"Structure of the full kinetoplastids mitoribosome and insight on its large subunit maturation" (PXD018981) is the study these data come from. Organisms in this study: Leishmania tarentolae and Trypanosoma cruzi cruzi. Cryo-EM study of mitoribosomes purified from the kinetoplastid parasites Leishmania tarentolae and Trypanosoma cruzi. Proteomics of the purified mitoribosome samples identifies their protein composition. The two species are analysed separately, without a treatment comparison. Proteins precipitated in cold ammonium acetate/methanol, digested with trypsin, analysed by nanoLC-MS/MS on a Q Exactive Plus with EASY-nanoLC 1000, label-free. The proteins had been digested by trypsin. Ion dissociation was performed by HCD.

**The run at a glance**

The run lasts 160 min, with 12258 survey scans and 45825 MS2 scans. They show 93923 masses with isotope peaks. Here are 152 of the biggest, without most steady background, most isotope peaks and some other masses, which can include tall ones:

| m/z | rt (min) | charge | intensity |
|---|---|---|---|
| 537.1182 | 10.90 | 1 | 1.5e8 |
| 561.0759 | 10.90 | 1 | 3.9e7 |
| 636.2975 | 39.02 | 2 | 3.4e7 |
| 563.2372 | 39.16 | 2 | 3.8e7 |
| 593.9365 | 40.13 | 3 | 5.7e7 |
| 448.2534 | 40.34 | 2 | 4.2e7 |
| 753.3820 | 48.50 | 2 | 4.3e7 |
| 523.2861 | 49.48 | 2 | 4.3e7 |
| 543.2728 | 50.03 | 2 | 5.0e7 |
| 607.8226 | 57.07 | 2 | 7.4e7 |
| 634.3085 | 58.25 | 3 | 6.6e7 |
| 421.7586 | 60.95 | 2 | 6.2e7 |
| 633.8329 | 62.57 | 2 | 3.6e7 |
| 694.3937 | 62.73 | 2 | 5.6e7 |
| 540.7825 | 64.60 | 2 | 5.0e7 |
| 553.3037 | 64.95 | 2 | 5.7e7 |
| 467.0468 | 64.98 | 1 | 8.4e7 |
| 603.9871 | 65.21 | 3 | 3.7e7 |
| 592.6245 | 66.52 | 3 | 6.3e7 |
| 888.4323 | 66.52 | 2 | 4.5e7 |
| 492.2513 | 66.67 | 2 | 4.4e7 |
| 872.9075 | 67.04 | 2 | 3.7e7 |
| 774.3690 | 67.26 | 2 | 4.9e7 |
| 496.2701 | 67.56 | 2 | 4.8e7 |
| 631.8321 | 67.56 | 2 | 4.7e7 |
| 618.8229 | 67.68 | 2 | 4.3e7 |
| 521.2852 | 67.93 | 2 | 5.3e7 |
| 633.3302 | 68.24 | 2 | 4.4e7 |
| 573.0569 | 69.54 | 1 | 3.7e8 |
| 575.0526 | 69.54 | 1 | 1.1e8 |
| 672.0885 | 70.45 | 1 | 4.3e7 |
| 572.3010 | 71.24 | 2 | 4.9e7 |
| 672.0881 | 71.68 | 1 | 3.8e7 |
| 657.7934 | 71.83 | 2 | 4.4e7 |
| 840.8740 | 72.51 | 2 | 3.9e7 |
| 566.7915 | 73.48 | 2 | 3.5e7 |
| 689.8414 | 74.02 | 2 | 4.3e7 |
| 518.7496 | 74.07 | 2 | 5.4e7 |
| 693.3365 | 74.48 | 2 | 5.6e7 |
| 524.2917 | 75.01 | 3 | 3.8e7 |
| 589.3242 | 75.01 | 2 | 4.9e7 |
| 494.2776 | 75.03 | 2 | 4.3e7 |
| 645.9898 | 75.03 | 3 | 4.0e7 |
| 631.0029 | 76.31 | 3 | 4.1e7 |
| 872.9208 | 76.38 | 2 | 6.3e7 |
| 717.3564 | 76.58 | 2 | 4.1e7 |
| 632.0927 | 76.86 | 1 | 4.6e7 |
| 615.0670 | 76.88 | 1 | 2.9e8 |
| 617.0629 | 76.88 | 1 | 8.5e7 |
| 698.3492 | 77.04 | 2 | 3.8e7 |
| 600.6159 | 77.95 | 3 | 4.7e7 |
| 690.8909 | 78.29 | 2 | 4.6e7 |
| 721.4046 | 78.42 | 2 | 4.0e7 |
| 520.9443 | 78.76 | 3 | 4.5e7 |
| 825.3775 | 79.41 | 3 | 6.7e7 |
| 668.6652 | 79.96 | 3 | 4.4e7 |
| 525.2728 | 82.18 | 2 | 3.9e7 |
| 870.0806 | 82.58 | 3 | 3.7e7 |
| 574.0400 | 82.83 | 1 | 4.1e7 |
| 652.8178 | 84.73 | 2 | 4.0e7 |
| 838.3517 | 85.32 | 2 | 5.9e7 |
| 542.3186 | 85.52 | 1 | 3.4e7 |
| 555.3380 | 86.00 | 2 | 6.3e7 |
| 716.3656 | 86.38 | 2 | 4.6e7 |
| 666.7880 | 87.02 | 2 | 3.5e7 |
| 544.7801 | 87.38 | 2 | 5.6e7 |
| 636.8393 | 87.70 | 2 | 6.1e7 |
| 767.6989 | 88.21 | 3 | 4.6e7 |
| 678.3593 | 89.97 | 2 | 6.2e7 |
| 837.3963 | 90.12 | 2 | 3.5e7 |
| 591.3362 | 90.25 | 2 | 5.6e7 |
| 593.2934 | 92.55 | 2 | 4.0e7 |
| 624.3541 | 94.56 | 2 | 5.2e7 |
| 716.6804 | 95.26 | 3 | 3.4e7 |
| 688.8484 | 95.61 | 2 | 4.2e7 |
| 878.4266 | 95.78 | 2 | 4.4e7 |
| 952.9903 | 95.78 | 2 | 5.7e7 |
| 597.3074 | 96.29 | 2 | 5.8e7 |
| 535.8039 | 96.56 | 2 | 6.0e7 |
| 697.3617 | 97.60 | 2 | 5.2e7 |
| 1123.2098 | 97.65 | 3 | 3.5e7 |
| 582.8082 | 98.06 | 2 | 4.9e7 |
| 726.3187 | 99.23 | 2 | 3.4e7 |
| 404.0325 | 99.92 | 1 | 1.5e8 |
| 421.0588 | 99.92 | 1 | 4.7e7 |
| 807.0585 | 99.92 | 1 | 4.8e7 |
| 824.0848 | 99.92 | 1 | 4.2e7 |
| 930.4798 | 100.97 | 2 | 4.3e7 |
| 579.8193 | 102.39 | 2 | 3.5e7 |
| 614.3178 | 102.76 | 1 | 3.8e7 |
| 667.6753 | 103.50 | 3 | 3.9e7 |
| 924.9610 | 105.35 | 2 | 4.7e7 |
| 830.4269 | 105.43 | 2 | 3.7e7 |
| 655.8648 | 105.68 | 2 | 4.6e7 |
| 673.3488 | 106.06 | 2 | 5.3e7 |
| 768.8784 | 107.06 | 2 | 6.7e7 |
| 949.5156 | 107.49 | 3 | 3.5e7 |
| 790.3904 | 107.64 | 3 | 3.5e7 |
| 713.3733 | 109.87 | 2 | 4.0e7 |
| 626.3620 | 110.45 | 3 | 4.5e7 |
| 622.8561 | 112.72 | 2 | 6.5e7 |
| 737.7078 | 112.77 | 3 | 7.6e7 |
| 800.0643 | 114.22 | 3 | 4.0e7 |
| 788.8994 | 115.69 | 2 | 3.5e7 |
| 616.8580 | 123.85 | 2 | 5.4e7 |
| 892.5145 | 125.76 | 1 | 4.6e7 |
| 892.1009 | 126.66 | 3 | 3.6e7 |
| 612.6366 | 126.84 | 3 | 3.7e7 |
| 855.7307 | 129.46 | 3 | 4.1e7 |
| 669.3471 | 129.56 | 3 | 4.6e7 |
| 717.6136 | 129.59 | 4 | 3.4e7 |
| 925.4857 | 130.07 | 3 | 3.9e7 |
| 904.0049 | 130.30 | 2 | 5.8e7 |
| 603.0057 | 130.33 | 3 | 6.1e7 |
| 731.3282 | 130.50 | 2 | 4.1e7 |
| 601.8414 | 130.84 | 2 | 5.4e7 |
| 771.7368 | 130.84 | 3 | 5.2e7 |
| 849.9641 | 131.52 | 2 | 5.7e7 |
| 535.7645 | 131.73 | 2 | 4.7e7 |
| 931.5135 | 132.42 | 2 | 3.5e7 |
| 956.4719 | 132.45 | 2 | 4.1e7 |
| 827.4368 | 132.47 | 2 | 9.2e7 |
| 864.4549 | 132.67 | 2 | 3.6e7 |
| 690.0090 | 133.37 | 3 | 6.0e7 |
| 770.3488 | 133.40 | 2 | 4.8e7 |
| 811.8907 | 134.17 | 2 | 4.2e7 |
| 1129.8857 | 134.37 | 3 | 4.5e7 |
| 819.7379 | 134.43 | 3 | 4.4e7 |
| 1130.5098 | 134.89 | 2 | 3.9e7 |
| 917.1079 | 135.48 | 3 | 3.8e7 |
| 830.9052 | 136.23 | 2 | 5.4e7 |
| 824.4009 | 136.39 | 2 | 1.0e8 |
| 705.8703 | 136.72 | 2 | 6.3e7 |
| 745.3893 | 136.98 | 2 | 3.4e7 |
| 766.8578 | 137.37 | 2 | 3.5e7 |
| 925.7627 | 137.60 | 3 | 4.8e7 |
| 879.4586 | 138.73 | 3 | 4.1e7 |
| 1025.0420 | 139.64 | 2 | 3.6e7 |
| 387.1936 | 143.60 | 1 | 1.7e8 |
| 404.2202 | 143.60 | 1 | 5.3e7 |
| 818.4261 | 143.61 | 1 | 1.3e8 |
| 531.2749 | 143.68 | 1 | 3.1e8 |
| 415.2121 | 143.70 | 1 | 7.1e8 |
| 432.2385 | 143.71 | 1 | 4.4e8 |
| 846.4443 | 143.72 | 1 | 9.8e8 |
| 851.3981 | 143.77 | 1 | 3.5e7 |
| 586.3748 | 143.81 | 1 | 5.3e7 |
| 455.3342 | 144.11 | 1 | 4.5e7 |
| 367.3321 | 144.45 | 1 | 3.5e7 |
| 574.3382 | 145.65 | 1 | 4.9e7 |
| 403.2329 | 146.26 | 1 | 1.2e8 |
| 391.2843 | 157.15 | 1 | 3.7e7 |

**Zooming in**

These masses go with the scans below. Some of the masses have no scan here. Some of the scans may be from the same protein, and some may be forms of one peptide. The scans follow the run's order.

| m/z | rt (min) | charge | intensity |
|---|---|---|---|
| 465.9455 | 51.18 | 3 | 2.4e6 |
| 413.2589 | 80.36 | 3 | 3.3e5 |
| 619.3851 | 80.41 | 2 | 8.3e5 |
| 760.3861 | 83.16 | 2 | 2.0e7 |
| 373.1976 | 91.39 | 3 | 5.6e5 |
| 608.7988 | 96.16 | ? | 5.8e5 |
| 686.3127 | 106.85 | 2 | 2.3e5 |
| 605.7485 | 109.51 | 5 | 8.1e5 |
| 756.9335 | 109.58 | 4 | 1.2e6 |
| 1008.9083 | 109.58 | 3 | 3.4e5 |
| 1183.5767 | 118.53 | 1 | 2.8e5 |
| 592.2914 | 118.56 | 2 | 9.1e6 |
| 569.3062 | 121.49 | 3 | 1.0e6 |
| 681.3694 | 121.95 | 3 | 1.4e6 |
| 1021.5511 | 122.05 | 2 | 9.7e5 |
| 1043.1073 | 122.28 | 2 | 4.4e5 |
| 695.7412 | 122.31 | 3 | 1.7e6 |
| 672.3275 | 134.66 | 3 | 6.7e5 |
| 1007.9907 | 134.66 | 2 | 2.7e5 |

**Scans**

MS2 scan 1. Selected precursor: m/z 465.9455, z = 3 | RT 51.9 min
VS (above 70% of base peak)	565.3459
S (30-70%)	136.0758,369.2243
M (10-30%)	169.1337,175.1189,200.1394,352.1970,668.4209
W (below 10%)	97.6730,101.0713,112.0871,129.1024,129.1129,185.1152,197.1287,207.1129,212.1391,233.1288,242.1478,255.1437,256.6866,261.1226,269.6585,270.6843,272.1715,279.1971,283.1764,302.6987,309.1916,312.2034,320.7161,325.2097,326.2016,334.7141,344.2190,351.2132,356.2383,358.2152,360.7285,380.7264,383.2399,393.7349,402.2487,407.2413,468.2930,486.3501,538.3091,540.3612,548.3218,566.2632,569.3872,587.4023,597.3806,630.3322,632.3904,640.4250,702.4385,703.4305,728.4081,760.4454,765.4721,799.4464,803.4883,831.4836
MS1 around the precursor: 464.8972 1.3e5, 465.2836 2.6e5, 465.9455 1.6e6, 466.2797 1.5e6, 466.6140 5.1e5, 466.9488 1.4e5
Matched peaks: imm(Q) (101.0713), imm(R-17) (112.0871), imm(R) (129.1129), y1 (175.1189), b5(2+) (283.1764), b7-18(2+) (402.2487), y6-18(2+) (407.2413), b5-17 (548.3218), b5 (565.3459), y5 (703.4305), b7-18 (803.4883), y6 (831.4836)
Candidates:
* TPLPRQKITWR	likely, 65%

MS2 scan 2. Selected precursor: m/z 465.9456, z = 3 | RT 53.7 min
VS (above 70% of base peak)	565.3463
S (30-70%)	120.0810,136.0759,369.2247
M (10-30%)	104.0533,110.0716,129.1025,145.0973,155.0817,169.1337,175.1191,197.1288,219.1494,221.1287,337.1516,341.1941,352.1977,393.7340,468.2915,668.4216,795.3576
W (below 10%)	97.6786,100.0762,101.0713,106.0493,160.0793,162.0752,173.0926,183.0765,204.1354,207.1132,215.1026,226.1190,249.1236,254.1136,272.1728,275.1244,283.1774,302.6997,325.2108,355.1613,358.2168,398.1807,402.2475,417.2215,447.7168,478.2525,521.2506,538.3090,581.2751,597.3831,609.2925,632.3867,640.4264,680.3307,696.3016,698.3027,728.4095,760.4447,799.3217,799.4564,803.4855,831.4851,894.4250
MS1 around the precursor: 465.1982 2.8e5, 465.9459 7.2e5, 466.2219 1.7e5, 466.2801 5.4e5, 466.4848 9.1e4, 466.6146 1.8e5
Matched peaks: imm(Q) (101.0713), y1 (175.1191), b5(2+) (283.1774), b7-18(2+) (402.2475), b5 (565.3463), b7-18 (803.4855), y6 (831.4851)
Candidates:
* TPLPRQKITWR	possible, 60%

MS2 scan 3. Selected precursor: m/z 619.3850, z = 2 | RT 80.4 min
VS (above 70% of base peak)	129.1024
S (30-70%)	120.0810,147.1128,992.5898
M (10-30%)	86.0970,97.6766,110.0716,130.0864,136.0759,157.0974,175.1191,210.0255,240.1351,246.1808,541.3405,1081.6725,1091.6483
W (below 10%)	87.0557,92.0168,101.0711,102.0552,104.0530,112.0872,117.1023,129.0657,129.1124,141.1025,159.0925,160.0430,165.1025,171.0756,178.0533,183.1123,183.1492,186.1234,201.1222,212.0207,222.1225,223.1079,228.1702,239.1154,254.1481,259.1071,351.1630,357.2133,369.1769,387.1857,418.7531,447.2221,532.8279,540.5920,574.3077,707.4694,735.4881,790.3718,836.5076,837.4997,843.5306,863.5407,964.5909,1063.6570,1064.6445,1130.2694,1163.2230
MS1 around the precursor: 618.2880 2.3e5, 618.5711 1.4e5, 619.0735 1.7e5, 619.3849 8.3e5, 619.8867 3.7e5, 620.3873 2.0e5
Matched peaks: imm(L/I) (86.0970), imm(Q) (101.0711), imm(E) (102.0552), imm(R-17) (112.0872), a2 (129.1024), imm(R) (129.1124), y1-17 (130.0864), y1 (147.1128), b2 (157.0974), y2-18 (228.1702), y2 (246.1808), b3 (254.1481), y3-18 (357.2133), y9-17(2+) (532.8279), y9(2+) (541.3405), b7 (735.4881), b8 (863.5407), a9 (964.5909), b9 (992.5898), y9-18 (1063.6570), y9-17 (1064.6445), y9 (1081.6725), b10 (1091.6483)
Candidates:
* GVPLRLVQEVK	confident, 99%

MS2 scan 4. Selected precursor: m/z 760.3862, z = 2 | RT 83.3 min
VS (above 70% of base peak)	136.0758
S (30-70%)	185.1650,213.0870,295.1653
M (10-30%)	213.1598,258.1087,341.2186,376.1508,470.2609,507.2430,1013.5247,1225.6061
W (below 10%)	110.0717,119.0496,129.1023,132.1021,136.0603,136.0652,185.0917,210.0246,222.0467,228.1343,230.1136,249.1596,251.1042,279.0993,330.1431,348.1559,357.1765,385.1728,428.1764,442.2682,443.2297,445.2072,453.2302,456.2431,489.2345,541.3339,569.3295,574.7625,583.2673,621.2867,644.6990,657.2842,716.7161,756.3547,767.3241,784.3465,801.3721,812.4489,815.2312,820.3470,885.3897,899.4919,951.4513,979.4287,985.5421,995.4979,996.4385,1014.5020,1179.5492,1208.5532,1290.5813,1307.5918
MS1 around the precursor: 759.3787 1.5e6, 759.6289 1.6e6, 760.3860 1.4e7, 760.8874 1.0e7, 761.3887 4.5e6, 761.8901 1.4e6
Matched peaks: y1 (132.1021), imm(Y) (136.0758), internal-PD-28 (185.0917), a2 (185.1650), internal-PD (213.0870), b2 (213.1598), internal-VQ (228.1343), internal-QE-28 (230.1136), internal-DY-28 (251.1042), internal-QE (258.1087), internal-DY (279.0993), y2 (295.1653), b3 (341.2186), internal-VQE (357.1765), internal-PDY (376.1508), a4 (442.2682), internal-KDSN (445.2072), b4-17 (453.2302), internal-VQEV (456.2431), b4 (470.2609), y4-18 (489.2345), y4 (507.2430), a5 (541.3339), b5 (569.3295), y5 (621.2867), b7 (812.4489), b8 (899.4919), y8 (951.4513), b9 (1013.5247), y10 (1179.5492), b11 (1225.6061), y11-17 (1290.5813)
Candidates:
* LVQEVKDSNPDYI	confident, 99%

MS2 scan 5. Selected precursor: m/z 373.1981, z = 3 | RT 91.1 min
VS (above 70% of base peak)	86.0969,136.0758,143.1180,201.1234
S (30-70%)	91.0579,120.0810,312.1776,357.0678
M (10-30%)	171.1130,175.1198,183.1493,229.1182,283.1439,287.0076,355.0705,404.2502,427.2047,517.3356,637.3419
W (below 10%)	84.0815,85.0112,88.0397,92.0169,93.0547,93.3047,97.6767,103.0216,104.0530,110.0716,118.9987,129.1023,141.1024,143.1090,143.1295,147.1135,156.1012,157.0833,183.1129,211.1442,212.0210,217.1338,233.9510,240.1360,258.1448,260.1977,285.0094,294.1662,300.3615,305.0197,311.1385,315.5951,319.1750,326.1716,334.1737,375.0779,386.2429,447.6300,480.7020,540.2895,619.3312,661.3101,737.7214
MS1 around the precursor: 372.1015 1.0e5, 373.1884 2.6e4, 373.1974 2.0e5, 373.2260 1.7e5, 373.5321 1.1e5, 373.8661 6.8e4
Matched peaks: none
Candidates: unassigned

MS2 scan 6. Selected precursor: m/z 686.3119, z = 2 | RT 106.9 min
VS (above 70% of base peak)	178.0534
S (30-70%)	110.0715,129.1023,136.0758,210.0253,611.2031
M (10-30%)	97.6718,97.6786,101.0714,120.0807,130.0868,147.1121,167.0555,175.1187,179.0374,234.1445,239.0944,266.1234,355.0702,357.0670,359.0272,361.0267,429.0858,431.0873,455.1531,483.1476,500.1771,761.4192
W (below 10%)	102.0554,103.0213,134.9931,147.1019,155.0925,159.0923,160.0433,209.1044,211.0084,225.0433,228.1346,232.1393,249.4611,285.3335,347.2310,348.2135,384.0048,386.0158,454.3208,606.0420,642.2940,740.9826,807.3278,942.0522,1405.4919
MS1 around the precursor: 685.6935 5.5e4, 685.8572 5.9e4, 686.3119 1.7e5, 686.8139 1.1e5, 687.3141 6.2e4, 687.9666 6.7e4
Matched peaks: none
Candidates: no peptide assigned

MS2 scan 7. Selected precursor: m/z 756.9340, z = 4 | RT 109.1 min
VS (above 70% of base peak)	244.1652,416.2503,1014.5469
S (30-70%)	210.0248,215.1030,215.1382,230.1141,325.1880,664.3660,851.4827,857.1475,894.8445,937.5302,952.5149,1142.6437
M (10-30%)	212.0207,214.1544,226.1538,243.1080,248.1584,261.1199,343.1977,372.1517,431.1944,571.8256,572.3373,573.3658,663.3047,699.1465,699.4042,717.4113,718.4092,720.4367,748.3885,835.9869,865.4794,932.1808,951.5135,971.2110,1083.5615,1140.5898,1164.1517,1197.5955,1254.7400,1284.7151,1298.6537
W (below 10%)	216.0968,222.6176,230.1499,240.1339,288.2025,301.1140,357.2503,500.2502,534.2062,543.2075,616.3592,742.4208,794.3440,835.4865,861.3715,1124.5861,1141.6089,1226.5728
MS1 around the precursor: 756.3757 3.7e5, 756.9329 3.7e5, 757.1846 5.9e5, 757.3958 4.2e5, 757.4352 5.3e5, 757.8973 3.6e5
Matched peaks: b2 (215.1382), y2-18 (226.1538), y2 (244.1652), b3-18 (325.1880), b3 (343.1977), y3 (357.2503), y5 (572.3373), y19(3+) (742.4208), y22(3+) (857.1475), y23(3+) (894.8445), y24(3+) (937.5302), y25(3+) (971.2110)
Candidates:
* ITQISTRPPTFLLQLQTKKEESQLPK	probable, 90%

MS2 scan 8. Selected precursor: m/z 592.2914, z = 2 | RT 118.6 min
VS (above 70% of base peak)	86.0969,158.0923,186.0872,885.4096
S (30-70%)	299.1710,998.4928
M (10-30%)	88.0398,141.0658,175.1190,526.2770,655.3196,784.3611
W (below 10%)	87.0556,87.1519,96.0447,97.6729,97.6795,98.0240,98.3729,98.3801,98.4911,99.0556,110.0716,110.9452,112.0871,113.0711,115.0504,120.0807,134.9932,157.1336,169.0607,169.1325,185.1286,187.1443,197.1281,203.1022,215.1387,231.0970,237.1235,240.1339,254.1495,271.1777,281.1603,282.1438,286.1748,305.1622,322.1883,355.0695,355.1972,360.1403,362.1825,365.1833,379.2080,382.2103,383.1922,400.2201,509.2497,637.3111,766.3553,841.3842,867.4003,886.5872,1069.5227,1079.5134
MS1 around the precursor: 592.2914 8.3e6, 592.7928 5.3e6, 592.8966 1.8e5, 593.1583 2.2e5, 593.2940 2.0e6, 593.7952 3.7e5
Matched peaks: imm(L/I) (86.0969), a1 (87.0556), imm(R-17) (112.0871), imm(F) (120.0807), internal-AI-28 (157.1336), a2 (158.0923), b2-17 (169.0607), y1 (175.1190), internal-AI (185.1286), b2 (186.0872), internal-IT-28 (187.1443), internal-IT-18 (197.1281), internal-TE-28 (203.1022), internal-IT (215.1387), internal-TE (231.0970), a3 (271.1777), b3-18 (281.1603), b3-17 (282.1438), internal-AIT (286.1748), b3 (299.1710), y2-17 (305.1622), y2 (322.1883), internal-TEE (360.1403), y3-17 (362.1825), y3 (379.2080), b4-18 (382.2103), b4-17 (383.1922), b4 (400.2201), y4-17 (509.2497), y4 (526.2770), y5-18 (637.3111), y5 (655.3196), y6-18 (766.3553), y6 (784.3611), y7-18 (867.4003), y7 (885.4096), y8 (998.4928), y9 (1069.5227)
Candidates:
* NAITEEFGFR	confident, 99%

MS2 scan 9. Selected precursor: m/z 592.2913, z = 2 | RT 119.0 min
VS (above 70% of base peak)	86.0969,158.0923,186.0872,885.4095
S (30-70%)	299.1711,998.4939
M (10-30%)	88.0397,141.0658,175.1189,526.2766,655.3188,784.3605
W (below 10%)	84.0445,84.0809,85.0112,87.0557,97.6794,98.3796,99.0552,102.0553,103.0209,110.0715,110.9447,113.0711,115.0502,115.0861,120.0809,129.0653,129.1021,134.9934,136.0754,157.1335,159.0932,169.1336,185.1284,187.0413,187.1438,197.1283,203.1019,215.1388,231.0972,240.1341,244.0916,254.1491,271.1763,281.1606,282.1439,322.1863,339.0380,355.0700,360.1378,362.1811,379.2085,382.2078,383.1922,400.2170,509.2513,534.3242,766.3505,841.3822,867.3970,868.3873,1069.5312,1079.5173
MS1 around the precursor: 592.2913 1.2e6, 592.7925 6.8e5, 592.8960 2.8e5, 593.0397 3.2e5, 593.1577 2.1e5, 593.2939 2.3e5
Same precursor as scan 8 and at about the same time. Shared peaks include that scan's y2, y3, y4, y5, y6, y7, y8 and y9.
Matched peaks: imm(E-18) (84.0445), imm(L/I) (86.0969), a1 (87.0557), imm(E) (102.0553), imm(F) (120.0809), internal-AI-28 (157.1335), a2 (158.0923), y1 (175.1189), internal-AI (185.1284), b2 (186.0872), internal-IT-28 (187.1438), internal-IT-18 (197.1283), internal-TE-28 (203.1019), internal-IT (215.1388), internal-TE (231.0972), a3 (271.1763), b3-18 (281.1606), b3-17 (282.1439), b3 (299.1711), y2 (322.1863), internal-TEE (360.1378), y3-17 (362.1811), y3 (379.2085), b4-18 (382.2078), b4-17 (383.1922), b4 (400.2170), y4-17 (509.2513), y4 (526.2766), y5 (655.3188), y6-18 (766.3505), y6 (784.3605), y7-18 (867.3970), y7-17 (868.3873), y7 (885.4095), y8 (998.4939), y9 (1069.5312)
Candidates:
* NAITEEFGFR	confident, 99%

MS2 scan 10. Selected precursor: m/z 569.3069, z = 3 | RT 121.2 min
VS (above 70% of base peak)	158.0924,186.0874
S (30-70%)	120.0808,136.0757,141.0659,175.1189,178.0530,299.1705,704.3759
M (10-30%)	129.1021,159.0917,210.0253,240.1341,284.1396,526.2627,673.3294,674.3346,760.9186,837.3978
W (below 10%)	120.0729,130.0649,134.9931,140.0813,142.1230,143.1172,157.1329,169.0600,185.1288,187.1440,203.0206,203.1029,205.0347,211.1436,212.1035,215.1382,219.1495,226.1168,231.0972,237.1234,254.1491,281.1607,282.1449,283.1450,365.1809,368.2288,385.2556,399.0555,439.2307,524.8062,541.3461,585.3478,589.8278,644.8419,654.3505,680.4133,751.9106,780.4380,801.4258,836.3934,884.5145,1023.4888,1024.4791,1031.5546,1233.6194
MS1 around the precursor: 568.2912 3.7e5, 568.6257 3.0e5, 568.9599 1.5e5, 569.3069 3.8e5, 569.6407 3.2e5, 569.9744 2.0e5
Relative to scan 8, the neutral mass is about 522.33 Da heavier. The peaks in common include that scan's b2, b3 and y1.
Matched peaks: imm(F) (120.0808), internal-AI-28 (157.1329), a2 (158.0924), b2-17 (169.0600), y1 (175.1189), internal-AI (185.1288), b2 (186.0874), internal-IT-28 (187.1440), internal-TE-28 (203.1029), internal-PL (211.1436), internal-IT (215.1382), internal-TE (231.0972), internal-GVP (254.1491), b3-18 (281.1607), b3-17 (282.1449), b3 (299.1705), y3-17 (368.2288), y3 (385.2556), y9(2+) (524.8062), y5 (541.3461), y11-18(2+) (644.8419), y12(2+) (704.3759), y13-18(2+) (751.9106), y13(2+) (760.9186), y8-17 (884.5145)
Candidates:
* NAITEEFGFRGVPLR	probable, 90%
Probably mixed in: LDKNIPWYFSTYR (3+), giving y3 (439.2307), y4 (526.2627), y5 (673.3294), y6 (836.3934)

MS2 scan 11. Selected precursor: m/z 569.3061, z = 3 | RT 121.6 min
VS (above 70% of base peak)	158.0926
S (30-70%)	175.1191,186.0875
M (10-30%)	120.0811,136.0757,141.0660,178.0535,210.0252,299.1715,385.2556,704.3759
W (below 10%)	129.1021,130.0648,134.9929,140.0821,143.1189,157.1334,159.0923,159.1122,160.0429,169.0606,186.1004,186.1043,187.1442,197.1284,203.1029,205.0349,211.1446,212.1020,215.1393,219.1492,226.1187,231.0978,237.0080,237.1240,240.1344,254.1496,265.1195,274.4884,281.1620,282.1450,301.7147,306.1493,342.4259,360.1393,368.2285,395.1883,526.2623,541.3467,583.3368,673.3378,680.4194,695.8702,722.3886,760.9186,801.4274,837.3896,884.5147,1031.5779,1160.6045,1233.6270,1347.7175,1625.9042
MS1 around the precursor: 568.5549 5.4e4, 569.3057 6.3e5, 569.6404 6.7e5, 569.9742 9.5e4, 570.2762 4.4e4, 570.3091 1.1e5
The same precursor as scan 10 and at about the same time. Shared peaks include scan 10's b2, b3, y1, y3, y5, y12(2+) and y13(2+).
Matched peaks: imm(F) (120.0811), a2 (158.0926), b2-17 (169.0606), y1 (175.1191), b2 (186.0875), internal-IT-28 (187.1442), internal-VP (197.1284), internal-TE-28 (203.1029), internal-PL (211.1446), internal-IT (215.1393), internal-TE (231.0978), internal-GVP (254.1496), b3-18 (281.1620), b3-17 (282.1450), b3 (299.1715), internal-TEE (360.1393), y3-17 (368.2285), y3 (385.2556), y5 (541.3467), y6-17 (680.4194), y12(2+) (704.3759), y13(2+) (760.9186), y8-17 (884.5147), y9-17 (1031.5779)
Candidates:
* NAITEEFGFRGVPLR	probable, 90%

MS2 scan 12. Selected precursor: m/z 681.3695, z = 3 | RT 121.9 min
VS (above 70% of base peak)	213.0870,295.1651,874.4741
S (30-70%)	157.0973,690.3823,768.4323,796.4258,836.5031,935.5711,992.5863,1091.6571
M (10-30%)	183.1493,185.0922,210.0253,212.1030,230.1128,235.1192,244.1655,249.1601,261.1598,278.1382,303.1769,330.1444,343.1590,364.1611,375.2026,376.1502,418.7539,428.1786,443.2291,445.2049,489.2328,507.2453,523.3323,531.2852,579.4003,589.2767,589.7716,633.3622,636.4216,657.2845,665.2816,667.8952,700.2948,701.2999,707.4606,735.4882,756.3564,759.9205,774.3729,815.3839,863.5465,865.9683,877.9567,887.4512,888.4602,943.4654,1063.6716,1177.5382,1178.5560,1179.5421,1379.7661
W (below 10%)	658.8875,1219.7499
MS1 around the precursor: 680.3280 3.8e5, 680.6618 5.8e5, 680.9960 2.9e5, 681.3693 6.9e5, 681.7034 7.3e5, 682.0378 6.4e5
Relative to scan 4, the neutral mass is about 522.33 Da heavier. Recurring here: that scan's y2, y4 and y10. Moved by the same mass: scan 4's b2 to 735.4882 (b7 here), b3 to 863.5465 (b8 here), b4 to 992.5863 (b9 here), b5 to 1091.6571 (b10 here).
Matched peaks: b2 (157.0973), y2 (295.1651), internal-PDY (376.1502), internal-KDSN (445.2049), y4-18 (489.2328), y4 (507.2453), b5 (523.3323), internal-PLRLV (579.4003), b6 (636.4216), b12-18(2+) (658.8875), b12(2+) (667.8952), internal-PLRLVQ (707.4606), b7 (735.4882), b14-17(2+) (759.9205), b14(2+) (768.4323), b8 (863.5465), b16-17(2+) (865.9683), b16(2+) (874.4741), b9 (992.5863), b10 (1091.6571), y10 (1179.5421), b11 (1219.7499)
Candidates:
* GVPLRLVQEVKDSNPDYI	confident, 99%

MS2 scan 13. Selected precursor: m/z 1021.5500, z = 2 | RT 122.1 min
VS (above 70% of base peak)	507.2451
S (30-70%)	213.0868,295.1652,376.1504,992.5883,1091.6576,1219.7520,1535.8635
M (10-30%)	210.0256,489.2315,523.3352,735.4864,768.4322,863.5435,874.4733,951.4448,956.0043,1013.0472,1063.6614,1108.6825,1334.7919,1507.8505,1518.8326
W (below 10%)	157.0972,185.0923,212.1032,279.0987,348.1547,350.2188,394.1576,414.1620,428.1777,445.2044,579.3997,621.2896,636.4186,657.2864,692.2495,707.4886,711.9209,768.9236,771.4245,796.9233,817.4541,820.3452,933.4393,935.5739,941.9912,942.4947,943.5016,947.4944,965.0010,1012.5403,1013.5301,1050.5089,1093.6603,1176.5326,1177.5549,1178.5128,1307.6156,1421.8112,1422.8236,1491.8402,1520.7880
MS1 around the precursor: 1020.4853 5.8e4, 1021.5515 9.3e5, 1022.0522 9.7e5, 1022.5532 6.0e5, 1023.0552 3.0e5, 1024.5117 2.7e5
Same neutral mass as scan 12, at another charge and at about the same time. Shared peaks include scan 12's b8, b9, b10, b11, b14(2+), b16(2+), y2 and y4.
Matched peaks: b2 (157.0972), internal-PD-28 (185.0923), internal-NP (212.1032), internal-PD (213.0868), internal-DY (279.0987), y2 (295.1652), internal-PDY (376.1504), internal-DSNP (414.1620), internal-KDSN (445.2044), y4-18 (489.2315), y4 (507.2451), b5 (523.3352), internal-PLRLV (579.3997), y5 (621.2896), b6 (636.4186), a7 (707.4886), b7 (735.4864), b14(2+) (768.4322), b8 (863.5435), b16(2+) (874.4733), y8-18 (933.4393), y16(2+) (943.5016), b17-17(2+) (947.4944), y8 (951.4448), b17(2+) (956.0043), b9 (992.5883), precursor-18(2+) (1012.5403), precursor-17(2+) (1013.0472), y9 (1050.5089), a10 (1063.6614), b10 (1091.6576), b11 (1219.7520), y11 (1307.6156), b12 (1334.7919), b13 (1421.8112), b13 isotope (1422.8236), a14 (1507.8505), b14-17 (1518.8326), b14 (1535.8635)
Candidates:
* GVPLRLVQEVKDSNPDYI	confident, 99%

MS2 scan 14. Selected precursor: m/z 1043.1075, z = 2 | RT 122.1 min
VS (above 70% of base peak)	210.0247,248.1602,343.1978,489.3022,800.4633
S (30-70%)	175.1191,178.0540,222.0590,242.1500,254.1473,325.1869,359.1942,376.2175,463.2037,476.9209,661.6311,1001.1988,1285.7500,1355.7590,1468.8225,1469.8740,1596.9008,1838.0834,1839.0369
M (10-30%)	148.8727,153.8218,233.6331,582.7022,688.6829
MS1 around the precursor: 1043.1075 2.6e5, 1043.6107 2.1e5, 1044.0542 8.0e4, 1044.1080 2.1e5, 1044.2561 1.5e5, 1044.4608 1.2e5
Matched peaks: internal-QI (242.1500), y2 (248.1602), b3-18 (325.1869), b3 (343.1978), y3-17 (359.1942), y3 (376.2175), y4 (489.3022), b7 (800.4633), y11 (1285.7500), b12 (1355.7590), b14 (1596.9008)
Candidates:
* ITQISTRPPTFLLQLQTK	probable, 90%

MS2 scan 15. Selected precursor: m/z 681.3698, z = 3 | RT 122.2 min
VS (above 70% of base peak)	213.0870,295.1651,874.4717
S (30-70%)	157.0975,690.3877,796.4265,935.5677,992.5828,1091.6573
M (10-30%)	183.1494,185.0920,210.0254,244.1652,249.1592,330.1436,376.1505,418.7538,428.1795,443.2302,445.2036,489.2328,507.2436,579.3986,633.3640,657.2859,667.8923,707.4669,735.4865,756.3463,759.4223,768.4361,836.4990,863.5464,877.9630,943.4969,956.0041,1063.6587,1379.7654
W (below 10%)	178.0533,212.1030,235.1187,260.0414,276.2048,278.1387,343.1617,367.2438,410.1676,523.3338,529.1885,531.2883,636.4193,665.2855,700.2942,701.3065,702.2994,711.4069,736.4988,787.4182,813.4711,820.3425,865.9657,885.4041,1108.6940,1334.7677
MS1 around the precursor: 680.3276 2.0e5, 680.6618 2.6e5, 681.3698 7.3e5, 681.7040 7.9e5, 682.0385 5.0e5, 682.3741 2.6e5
Same precursor as scan 12 and at about the same time. Shared peaks include that scan's b8, b9, b10, b12(2+), b14(2+), b16(2+), y2 and y4.
Matched peaks: b2 (157.0975), internal-PD-28 (185.0920), internal-NP (212.1030), internal-PD (213.0870), y2 (295.1651), internal-PLR (367.2438), internal-PDY (376.1505), internal-KDSN (445.2036), y4-18 (489.2328), y4 (507.2436), b5 (523.3338), internal-PLRLV (579.3986), b6 (636.4193), b12(2+) (667.8923), b13(2+) (711.4069), b7 (735.4865), b14-18(2+) (759.4223), b14(2+) (768.4361), b8 (863.5464), b16-17(2+) (865.9657), b16(2+) (874.4717), y16(2+) (943.4969), b17(2+) (956.0041), b9 (992.5828), a10 (1063.6587), b10 (1091.6573), b12 (1334.7677)
Candidates:
* GVPLRLVQEVKDSNPDYI	confident, 99%

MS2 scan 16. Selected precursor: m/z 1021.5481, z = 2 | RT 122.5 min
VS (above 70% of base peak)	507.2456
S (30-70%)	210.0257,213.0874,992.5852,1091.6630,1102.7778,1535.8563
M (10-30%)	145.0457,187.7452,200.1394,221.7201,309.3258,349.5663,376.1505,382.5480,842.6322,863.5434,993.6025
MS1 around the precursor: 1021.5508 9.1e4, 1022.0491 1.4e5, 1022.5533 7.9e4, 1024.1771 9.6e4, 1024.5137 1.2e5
Same precursor as scan 13 and at about the same time. The peaks in common include scan 13's b8, b9, b10, b14 and y4.
Matched peaks: internal-PD (213.0874), internal-PDY (376.1505), y4 (507.2456), b8 (863.5434), b9 (992.5852), b10 (1091.6630), b14 (1535.8563)
Candidates:
* GVPLRLVQEVKDSNPDYI	possible, 60%

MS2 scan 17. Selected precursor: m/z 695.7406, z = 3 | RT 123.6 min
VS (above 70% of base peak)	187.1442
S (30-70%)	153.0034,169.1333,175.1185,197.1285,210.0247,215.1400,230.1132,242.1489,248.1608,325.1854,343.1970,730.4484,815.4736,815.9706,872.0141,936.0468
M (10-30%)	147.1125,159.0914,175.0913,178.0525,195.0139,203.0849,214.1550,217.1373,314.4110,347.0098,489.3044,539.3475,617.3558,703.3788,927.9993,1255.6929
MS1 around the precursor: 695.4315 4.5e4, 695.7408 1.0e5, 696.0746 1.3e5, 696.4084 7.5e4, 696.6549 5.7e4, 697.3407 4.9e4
The same neutral mass as scan 14, in a different charge state. The peaks in common include that scan's b3, y2 and y4.
Matched peaks: y1 (147.1125), a2 (187.1442), b2-18 (197.1285), internal-QI-28 (214.1550), b2 (215.1400), internal-TQ (230.1132), internal-QI (242.1489), y2 (248.1608), b3-18 (325.1854), b3 (343.1970), y4 (489.3044), y5 (617.3558), y6 (730.4484), y14(2+) (815.4736), y14(2+) isotope (815.9706), y15(2+) (872.0141), y16(2+) (936.0468)
Candidates:
* ITQISTRPPTFLLQLQTK	probable, 90%

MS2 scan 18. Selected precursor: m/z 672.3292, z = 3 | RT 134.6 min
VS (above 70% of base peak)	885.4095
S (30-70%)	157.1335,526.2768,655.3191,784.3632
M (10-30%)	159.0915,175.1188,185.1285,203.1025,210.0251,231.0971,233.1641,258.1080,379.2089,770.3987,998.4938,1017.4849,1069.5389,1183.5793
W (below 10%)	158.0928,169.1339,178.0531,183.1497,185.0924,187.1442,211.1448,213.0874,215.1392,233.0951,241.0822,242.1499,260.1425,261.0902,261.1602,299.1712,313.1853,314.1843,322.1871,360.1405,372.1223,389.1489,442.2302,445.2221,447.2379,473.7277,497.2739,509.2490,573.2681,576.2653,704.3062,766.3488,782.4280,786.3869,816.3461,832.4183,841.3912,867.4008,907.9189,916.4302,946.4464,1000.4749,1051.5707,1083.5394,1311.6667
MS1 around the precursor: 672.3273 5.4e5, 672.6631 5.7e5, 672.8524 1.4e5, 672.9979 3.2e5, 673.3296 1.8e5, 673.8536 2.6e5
Compared with scan 8, the neutral mass is about 831.40 Da heavier. Recurring here: that scan's y2, y3, y4, y5, y6, y7, y8 and y9. Shifted by that mass: scan 8's b2 to 1017.4849 (b9 here).
Matched peaks: a2 (157.1335), y1-17 (158.0928), y1 (175.1188), b2 (185.1285), internal-IT-28 (187.1442), internal-TE-28 (203.1025), internal-TE-18 (213.0874), internal-IT (215.1392), internal-TE (231.0971), internal-EM-28 (233.0951), internal-LQ (242.1499), internal-QE (258.1080), internal-MK (260.1425), internal-EM (261.0902), internal-NAI (299.1712), b3 (313.1853), internal-KNA (314.1843), y2 (322.1871), internal-TEE (360.1405), y3 (379.2089), internal-QEM (389.1489), b4 (442.2302), internal-MKNA (445.2221), b8(2+) (473.7277), b9(2+) (509.2490), y4 (526.2768), b5 (573.2681), y5 (655.3191), b6 (704.3062), y6-18 (766.3488), y6 (784.3632), y7-18 (867.4008), y7 (885.4095), b8 (946.4464), y8 (998.4938), b9 (1017.4849), y9 (1069.5389), y10 (1183.5793), y11 (1311.6667)
Candidates:
* ALQEMMKNAITEEFGFR	confident, 99%

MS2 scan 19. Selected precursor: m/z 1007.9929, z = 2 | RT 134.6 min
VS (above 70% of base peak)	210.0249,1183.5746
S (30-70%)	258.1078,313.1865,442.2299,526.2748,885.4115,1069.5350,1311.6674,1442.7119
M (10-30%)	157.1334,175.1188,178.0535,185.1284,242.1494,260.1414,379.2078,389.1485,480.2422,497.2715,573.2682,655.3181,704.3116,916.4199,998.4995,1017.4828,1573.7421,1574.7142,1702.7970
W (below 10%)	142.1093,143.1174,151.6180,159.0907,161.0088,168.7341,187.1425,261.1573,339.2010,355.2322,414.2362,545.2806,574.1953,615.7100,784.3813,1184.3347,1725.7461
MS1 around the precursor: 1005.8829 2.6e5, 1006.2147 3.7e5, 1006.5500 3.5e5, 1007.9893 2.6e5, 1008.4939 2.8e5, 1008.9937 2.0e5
Same neutral mass as scan 18, in a different charge state and at about the same time. Recurring here: scan 18's y3, y4, y5, y7, y8, y9, y10 and y11.
Matched peaks: a2 (157.1334), y1 (175.1188), b2 (185.1284), internal-LQ (242.1494), internal-QE (258.1078), internal-MK (260.1414), b3 (313.1865), y3 (379.2078), internal-QEM (389.1485), a4 (414.2362), b4 (442.2299), y4 (526.2748), b5 (573.2682), y5 (655.3181), b6 (704.3116), y7 (885.4115), y8 (998.4995), b9 (1017.4828), y9 (1069.5350), y10 (1183.5746), y11 (1311.6674), y12 (1442.7119), y13 (1573.7421), y14 (1702.7970)
Candidates:
* ALQEMMKNAITEEFGFR	confident, 99%

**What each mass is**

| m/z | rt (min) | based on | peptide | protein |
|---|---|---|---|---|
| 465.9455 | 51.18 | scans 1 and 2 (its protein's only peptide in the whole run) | TPLPRQKITWR (uncertain) | Putative paraflagellar rod component (A0A2V2UJA5), if the peptide is right (rests on one peptide) |
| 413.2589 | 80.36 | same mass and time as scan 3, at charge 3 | GVPLRLVQEVK | GTP-binding protein-like protein (A0A640KJ98) |
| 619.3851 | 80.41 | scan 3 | GVPLRLVQEVK | GTP-binding protein-like protein (A0A640KJ98) |
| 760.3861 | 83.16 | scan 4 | LVQEVKDSNPDYI | GTP-binding protein-like protein (A0A640KJ98) |
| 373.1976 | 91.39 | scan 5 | unknown | - |
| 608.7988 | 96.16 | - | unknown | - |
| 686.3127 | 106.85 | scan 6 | unknown | - |
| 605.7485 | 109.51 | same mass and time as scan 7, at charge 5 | ITQISTRPPTFLLQLQTKKEESQLPK | GTP-binding protein-like protein (A0A640KJ98) |
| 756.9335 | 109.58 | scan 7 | ITQISTRPPTFLLQLQTKKEESQLPK | GTP-binding protein-like protein (A0A640KJ98) |
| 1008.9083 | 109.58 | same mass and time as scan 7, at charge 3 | ITQISTRPPTFLLQLQTKKEESQLPK | GTP-binding protein-like protein (A0A640KJ98) |
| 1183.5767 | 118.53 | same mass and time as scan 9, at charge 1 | NAITEEFGFR | GTP-binding protein-like protein (A0A640KJ98) |
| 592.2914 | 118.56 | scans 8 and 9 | NAITEEFGFR | GTP-binding protein-like protein (A0A640KJ98) |
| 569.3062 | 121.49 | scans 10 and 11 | NAITEEFGFRGVPLR | GTP-binding protein-like protein (A0A640KJ98) |
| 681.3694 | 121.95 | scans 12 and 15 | GVPLRLVQEVKDSNPDYI | GTP-binding protein-like protein (A0A640KJ98) |
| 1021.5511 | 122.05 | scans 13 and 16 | GVPLRLVQEVKDSNPDYI | GTP-binding protein-like protein (A0A640KJ98) |
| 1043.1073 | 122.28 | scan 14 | ITQISTRPPTFLLQLQTK | GTP-binding protein-like protein (A0A640KJ98) |
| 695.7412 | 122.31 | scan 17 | ITQISTRPPTFLLQLQTK | GTP-binding protein-like protein (A0A640KJ98) |
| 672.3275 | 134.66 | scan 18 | ALQEMMKNAITEEFGFR | GTP-binding protein-like protein (A0A640KJ98) |
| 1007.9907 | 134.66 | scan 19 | ALQEMMKNAITEEFGFR | GTP-binding protein-like protein (A0A640KJ98) |

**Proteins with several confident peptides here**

- Scans 3, 4, 7, 8, 9, 10, 11, 12, 13, 14, 15, 17, 18 and 19: 8 peptides of GTP-binding protein-like protein (LtaPh_2602600, A0A640KJ98). These scans cover residues 544-604 of its 604 residues. Scan 16 may belong here too.